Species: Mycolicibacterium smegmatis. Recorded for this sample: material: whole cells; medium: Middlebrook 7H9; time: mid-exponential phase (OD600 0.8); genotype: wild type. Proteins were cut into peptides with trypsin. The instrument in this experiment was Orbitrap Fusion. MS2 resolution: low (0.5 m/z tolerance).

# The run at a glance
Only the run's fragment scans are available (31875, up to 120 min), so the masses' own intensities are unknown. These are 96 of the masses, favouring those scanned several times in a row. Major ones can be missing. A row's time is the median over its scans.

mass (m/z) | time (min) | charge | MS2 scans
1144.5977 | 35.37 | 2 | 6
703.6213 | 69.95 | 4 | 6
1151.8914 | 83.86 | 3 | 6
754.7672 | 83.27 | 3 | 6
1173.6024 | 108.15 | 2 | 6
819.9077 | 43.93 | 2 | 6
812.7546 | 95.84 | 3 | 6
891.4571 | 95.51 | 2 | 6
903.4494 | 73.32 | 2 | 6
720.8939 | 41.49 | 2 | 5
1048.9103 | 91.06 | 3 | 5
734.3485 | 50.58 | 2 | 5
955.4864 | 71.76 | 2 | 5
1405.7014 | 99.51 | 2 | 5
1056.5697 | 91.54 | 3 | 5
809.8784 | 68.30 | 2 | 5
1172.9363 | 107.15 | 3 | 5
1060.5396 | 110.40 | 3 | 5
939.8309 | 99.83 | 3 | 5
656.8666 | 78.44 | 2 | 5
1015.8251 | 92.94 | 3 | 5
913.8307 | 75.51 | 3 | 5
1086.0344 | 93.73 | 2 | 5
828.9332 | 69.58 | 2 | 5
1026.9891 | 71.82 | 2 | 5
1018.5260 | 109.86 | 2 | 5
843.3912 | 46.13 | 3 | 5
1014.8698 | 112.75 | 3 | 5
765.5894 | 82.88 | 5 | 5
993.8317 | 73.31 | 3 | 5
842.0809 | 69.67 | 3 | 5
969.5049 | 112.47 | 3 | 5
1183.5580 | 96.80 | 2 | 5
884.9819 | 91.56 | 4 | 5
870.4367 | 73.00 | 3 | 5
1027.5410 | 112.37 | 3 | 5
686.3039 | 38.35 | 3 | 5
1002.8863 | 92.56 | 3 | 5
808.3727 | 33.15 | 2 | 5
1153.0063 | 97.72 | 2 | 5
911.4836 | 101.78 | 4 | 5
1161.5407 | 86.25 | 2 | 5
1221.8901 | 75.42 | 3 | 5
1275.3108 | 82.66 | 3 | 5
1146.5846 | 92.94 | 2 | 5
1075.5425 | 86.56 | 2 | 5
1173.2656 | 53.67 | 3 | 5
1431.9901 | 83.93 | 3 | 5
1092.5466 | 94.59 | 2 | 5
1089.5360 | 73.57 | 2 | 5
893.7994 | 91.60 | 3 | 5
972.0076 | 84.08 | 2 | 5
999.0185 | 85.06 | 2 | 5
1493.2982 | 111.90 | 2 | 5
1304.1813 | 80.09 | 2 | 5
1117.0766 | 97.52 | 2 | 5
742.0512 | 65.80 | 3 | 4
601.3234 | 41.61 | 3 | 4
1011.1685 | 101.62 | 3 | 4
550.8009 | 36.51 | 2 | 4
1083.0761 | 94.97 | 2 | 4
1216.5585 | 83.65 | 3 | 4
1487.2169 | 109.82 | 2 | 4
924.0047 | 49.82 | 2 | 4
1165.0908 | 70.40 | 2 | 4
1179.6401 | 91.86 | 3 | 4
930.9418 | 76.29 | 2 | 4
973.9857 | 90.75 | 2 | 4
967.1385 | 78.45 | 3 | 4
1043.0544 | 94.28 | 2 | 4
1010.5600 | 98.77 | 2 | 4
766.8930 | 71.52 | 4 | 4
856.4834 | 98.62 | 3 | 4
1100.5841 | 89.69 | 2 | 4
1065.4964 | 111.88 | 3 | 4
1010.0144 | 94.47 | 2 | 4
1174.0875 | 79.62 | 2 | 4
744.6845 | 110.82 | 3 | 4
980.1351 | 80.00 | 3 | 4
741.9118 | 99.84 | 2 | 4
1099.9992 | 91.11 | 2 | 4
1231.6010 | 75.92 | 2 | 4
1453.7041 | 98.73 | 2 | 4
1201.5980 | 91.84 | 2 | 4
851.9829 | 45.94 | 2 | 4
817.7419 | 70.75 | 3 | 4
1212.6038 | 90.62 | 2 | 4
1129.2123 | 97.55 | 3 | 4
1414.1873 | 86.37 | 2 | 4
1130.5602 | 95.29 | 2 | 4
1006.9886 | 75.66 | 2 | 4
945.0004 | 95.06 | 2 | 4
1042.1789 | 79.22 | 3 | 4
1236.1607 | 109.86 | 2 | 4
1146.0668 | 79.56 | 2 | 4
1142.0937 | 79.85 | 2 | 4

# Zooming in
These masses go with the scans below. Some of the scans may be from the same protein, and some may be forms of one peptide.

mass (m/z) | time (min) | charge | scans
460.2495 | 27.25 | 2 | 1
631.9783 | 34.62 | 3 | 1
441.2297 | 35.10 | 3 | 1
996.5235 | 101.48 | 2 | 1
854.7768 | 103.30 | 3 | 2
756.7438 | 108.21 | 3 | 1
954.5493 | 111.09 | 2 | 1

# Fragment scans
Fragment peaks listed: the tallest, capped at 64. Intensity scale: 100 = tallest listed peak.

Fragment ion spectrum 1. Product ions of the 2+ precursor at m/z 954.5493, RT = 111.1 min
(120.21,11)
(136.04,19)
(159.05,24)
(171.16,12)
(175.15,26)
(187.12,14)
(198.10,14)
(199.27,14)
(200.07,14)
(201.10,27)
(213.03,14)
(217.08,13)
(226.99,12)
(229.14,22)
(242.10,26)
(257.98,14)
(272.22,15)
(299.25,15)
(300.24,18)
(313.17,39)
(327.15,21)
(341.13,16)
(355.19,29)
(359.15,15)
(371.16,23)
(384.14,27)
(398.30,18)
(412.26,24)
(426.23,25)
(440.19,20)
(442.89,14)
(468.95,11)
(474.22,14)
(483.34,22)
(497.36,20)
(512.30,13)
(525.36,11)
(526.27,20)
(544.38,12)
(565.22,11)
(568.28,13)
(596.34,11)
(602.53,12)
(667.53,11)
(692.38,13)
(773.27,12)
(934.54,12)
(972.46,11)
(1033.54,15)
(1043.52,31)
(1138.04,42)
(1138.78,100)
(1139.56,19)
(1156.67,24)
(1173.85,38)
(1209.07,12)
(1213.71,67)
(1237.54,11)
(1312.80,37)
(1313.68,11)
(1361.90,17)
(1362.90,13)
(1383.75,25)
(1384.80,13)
Candidate sequences:
  LGIAAVAVGIAQAALDEAVR: 0.99
Fragment matches: 171.16 = b2, 175.15 = y1, 327.15 = y3-H2O or a4, 355.19 = b4, 398.30 = a5, 426.23 = b5, 474.22 = y4, 497.36 = a6, 525.36 = b6, 596.34 = b7, 667.53 = a8, 692.38 = y14^2, 972.46 = y9, 1043.52 = y10, 1156.67 = y11, 1213.71 = y12, 1312.80 = y13, 1313.68 = y13+i, 1383.75 = y14, 1384.80 = y14+i

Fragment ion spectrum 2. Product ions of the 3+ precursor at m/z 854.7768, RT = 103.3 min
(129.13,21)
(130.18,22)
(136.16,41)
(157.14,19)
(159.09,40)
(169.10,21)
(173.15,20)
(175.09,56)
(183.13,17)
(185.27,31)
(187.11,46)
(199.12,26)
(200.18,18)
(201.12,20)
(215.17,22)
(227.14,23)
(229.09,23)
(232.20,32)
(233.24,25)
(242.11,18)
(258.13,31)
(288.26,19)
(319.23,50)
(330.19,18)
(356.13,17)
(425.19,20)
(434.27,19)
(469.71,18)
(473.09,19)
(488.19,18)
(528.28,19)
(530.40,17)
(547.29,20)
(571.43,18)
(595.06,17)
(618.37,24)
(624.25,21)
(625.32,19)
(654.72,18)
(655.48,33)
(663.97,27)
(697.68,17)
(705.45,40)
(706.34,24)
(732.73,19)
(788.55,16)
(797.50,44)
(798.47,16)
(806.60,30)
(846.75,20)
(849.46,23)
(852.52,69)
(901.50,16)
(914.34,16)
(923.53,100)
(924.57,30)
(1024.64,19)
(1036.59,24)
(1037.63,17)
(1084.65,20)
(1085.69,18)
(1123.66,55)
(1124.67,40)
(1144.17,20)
Candidate sequences:
  IDADRLIGTEGQGLSIAFSALDSGR: 0.99
Fragment matches: 157.14 = y1-H2O, 175.09 = y1, 201.12 = a2, 215.17 = y2-NH3, 229.09 = b2, 232.20 = y2, 319.23 = y3, 434.27 = y4, 547.29 = y5, 571.43 = b5 or b11^2, 618.37 = y6, 663.97 = b13^2, 705.45 = y7, 706.34 = y7+i, 797.50 = b7, 798.47 = b7+i, 852.52 = y8, 923.53 = y9, 924.57 = y9+i, 1036.59 = y10, 1037.63 = y10+i, 1084.65 = b10, 1123.66 = y11, 1124.67 = y11+i

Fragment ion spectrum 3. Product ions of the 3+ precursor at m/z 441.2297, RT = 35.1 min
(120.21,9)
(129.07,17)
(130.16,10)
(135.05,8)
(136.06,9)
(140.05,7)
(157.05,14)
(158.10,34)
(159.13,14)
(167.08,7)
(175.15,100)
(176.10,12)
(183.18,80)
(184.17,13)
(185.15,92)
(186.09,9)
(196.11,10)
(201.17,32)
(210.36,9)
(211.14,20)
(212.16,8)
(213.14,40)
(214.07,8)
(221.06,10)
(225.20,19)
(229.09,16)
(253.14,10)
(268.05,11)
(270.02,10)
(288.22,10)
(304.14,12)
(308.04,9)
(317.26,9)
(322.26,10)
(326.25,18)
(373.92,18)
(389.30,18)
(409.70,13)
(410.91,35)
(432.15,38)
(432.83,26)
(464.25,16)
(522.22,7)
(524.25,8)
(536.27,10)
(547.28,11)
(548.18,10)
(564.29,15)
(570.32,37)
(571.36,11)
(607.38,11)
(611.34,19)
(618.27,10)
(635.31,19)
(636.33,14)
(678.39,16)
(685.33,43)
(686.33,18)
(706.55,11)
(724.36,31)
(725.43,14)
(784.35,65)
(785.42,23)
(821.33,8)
Candidate sequences:
  VLDPIVDEHER: 0.99
Fragment matches: 158.10 = y1-NH3, 175.15 = y1, 185.15 = a2, 213.14 = b2, 304.14 = y2, 570.32 = y4, 571.36 = y4+i, 685.33 = y5, 686.33 = y5+i, 784.35 = y6, 785.42 = y6+i

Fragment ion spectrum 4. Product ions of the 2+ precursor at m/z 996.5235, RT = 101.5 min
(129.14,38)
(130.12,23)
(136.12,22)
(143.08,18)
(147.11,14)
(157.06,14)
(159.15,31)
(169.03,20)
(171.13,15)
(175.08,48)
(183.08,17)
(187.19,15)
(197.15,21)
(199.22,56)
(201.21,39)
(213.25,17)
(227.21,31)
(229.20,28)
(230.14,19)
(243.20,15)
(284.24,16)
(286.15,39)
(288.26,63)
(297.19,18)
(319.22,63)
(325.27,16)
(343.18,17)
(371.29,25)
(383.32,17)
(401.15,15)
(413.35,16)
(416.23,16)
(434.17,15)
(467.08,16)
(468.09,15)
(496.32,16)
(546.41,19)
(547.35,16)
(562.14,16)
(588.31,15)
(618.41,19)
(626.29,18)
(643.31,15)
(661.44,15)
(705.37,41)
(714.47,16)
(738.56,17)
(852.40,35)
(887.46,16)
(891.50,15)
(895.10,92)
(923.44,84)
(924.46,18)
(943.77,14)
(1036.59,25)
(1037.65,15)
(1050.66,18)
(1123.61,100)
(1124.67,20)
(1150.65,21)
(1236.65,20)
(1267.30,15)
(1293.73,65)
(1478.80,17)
Against scan 2, this peptide measures about 570.28 Da lighter. Shared peaks include scan 2's y4, y5, y6, y7, y8, y9, y10 and y11. Shifted by that mass: that scan's b7 to 227.21 (b2 here).
Candidate sequences:
  LIGTEGQGLSIAFSALDSGR: 0.99
Fragment matches: 157.06 = y1-H2O, 175.08 = y1, 199.22 = a2, 227.21 = b2, 284.24 = b3, 319.22 = y3, 416.23 = y4-H2O, 434.17 = y4, 496.32 = b5-H2O, 547.35 = y5, 618.41 = y6, 705.37 = y7, 852.40 = y8, 923.44 = y9, 924.46 = y9+i, 1036.59 = y10, 1037.65 = y10+i, 1123.61 = y11, 1124.67 = y11+i, 1236.65 = y12, 1293.73 = y13, 1478.80 = y15

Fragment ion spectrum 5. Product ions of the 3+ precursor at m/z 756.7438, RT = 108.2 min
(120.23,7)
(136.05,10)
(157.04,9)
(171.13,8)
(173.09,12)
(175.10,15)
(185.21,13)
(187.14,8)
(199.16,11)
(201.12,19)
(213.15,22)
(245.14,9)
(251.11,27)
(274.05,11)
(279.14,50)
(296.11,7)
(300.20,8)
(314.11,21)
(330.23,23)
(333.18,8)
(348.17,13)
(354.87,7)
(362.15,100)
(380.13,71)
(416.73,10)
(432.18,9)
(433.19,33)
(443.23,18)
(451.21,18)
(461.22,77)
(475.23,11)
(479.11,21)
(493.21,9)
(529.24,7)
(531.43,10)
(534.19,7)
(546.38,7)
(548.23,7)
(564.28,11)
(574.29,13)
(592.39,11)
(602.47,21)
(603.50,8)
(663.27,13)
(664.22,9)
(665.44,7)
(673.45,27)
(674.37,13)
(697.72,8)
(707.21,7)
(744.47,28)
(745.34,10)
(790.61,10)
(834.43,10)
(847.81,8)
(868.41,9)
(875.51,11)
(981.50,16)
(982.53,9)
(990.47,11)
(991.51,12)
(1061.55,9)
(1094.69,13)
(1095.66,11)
Candidate sequences:
  IIDHQGLGFLLADMAAAVVSAR: 0.99
Fragment matches: 120.23 = F immonium, 157.04 = y1-H2O, 175.10 = y1, 199.16 = a2, 333.18 = y3, 432.18 = y4, 461.22 = b4-H2O, 479.11 = b4, 531.43 = y5 or y11^2, 548.23 = b10^2, 602.47 = y6, 603.50 = y6+i, 673.45 = y7, 674.37 = y7+i, 697.72 = b13^2, 744.47 = y8, 745.34 = y8+i, 834.43 = b8, 875.51 = y9, 981.50 = b9, 982.53 = b9+i, 990.47 = y10, 1061.55 = y11, 1094.69 = b10, 1095.66 = b10+i

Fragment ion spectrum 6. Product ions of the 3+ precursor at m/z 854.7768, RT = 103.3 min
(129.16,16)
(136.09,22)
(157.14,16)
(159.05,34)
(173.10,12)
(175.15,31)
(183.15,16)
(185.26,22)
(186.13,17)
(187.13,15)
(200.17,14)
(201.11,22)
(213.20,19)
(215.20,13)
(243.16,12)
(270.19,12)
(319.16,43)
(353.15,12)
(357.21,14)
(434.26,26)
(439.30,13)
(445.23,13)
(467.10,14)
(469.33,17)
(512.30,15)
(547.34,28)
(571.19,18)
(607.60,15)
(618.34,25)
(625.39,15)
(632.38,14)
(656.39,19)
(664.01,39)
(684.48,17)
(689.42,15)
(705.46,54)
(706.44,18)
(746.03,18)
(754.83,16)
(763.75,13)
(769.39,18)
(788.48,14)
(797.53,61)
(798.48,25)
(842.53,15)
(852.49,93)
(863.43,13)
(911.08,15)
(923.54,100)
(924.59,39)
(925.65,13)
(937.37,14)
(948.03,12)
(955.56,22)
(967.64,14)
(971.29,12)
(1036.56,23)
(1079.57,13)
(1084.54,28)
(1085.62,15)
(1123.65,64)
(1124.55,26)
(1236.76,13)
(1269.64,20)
The same precursor as scan 2 and at about the same time. Recurring here: that scan's y4, y5, y6, y7, y8, y9, y10 and y11.
Candidate sequences:
  IDADRLIGTEGQGLSIAFSALDSGR: 0.99
Fragment matches: 157.14 = y1-H2O, 175.15 = y1, 201.11 = a2, 215.20 = y2-NH3, 319.16 = y3, 434.26 = y4, 547.34 = y5, 571.19 = b5 or b11^2, 618.34 = y6, 656.39 = a6, 664.01 = b13^2, 684.48 = b6, 705.46 = y7, 706.44 = y7+i, 797.53 = b7, 798.48 = b7+i, 852.49 = y8, 923.54 = y9, 924.59 = y9+i, 955.56 = b9, 1036.56 = y10, 1084.54 = b10, 1085.62 = b10+i, 1123.65 = y11, 1124.55 = y11+i, 1236.76 = y12, 1269.64 = b12

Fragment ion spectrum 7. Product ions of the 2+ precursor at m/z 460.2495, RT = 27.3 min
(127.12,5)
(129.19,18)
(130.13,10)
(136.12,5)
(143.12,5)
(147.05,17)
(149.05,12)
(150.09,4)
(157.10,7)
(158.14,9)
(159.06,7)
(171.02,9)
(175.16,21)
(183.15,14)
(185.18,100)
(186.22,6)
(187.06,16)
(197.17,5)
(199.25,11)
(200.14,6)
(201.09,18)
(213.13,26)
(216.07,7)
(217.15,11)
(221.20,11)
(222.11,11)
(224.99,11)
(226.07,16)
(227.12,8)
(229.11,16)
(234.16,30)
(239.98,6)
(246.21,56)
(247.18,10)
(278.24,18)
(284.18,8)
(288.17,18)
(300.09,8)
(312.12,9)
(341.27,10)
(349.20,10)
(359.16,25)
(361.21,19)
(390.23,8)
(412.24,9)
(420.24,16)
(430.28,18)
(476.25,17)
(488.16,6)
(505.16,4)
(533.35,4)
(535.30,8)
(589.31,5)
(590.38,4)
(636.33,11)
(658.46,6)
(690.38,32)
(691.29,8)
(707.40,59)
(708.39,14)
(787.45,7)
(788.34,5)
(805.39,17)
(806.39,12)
Candidate sequences:
  LVATDAAMK: 0.99
Fragment matches: 129.19 = y1-H2O, 147.05 = y1, 185.18 = a2, 213.13 = b2, 278.24 = y2, 284.18 = b3, 349.20 = y3, 420.24 = y4, 535.30 = y5, 636.33 = y6, 707.40 = y7, 708.39 = y7+i, 806.39 = y8

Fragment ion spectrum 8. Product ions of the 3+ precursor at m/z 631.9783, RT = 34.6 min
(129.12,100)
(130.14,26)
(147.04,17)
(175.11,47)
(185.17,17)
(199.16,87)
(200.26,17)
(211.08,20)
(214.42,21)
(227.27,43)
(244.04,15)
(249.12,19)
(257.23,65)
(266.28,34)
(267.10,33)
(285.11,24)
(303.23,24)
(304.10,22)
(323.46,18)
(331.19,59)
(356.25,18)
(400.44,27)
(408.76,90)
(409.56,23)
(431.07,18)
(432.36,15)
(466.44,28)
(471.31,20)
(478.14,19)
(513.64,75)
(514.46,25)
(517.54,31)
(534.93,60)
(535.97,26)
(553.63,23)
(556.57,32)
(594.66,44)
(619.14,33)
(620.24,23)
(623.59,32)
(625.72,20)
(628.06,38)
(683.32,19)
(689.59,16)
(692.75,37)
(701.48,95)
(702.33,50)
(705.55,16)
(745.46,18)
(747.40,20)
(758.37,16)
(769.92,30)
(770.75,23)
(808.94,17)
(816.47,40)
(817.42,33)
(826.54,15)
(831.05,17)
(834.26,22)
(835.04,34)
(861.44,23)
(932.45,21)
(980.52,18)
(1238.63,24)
Candidate sequences:
  LLEHFADHDGLDEARR: 0.99
Fragment matches: 175.11 = y1, 199.16 = a2, 227.27 = b2, 266.28 = y4^2, 331.19 = y2, 356.25 = b3, 408.76 = y7^2, 466.44 = y8^2, 513.64 = y13^3, 534.93 = y9^2, 556.57 = y14^3, 594.66 = y15^3, 628.06 = y11^2, 701.48 = y12^2, 769.92 = y13^2, 816.47 = y7, 826.54 = b7, 834.26 = y14^2

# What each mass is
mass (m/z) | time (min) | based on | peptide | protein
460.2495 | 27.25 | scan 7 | LVATDAAMK | Acyl-CoA dehydrogenase (A0QNN6)
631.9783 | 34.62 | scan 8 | LLEHFADHDGLDEARR | Swt1-like HEPN domain-containing protein (I7FFP8)
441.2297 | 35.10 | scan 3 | VLDPIVDEHER | Acyl-CoA dehydrogenase (A0QNN6)
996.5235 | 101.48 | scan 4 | LIGTEGQGLSIAFSALDSGR | Acyl-CoA dehydrogenase (A0QNN6)
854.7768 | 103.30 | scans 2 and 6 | IDADRLIGTEGQGLSIAFSALDSGR | Acyl-CoA dehydrogenase (A0QNN6)
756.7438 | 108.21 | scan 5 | IIDHQGLGFLLADMAAAVVSAR | Acyl-CoA dehydrogenase (A0QNN6)
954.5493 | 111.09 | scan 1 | LGIAAVAVGIAQAALDEAVR | Acyl-CoA dehydrogenase (A0QNN6)

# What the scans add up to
- Scans 1, 2, 3, 4, 5, 6 and 7: 6 peptides of Acyl-CoA dehydrogenase (MSMEG_0108, A0QNN6). These scans cover residues 26-36, 219-263, 275-296 and 321-329 of its 379 residues.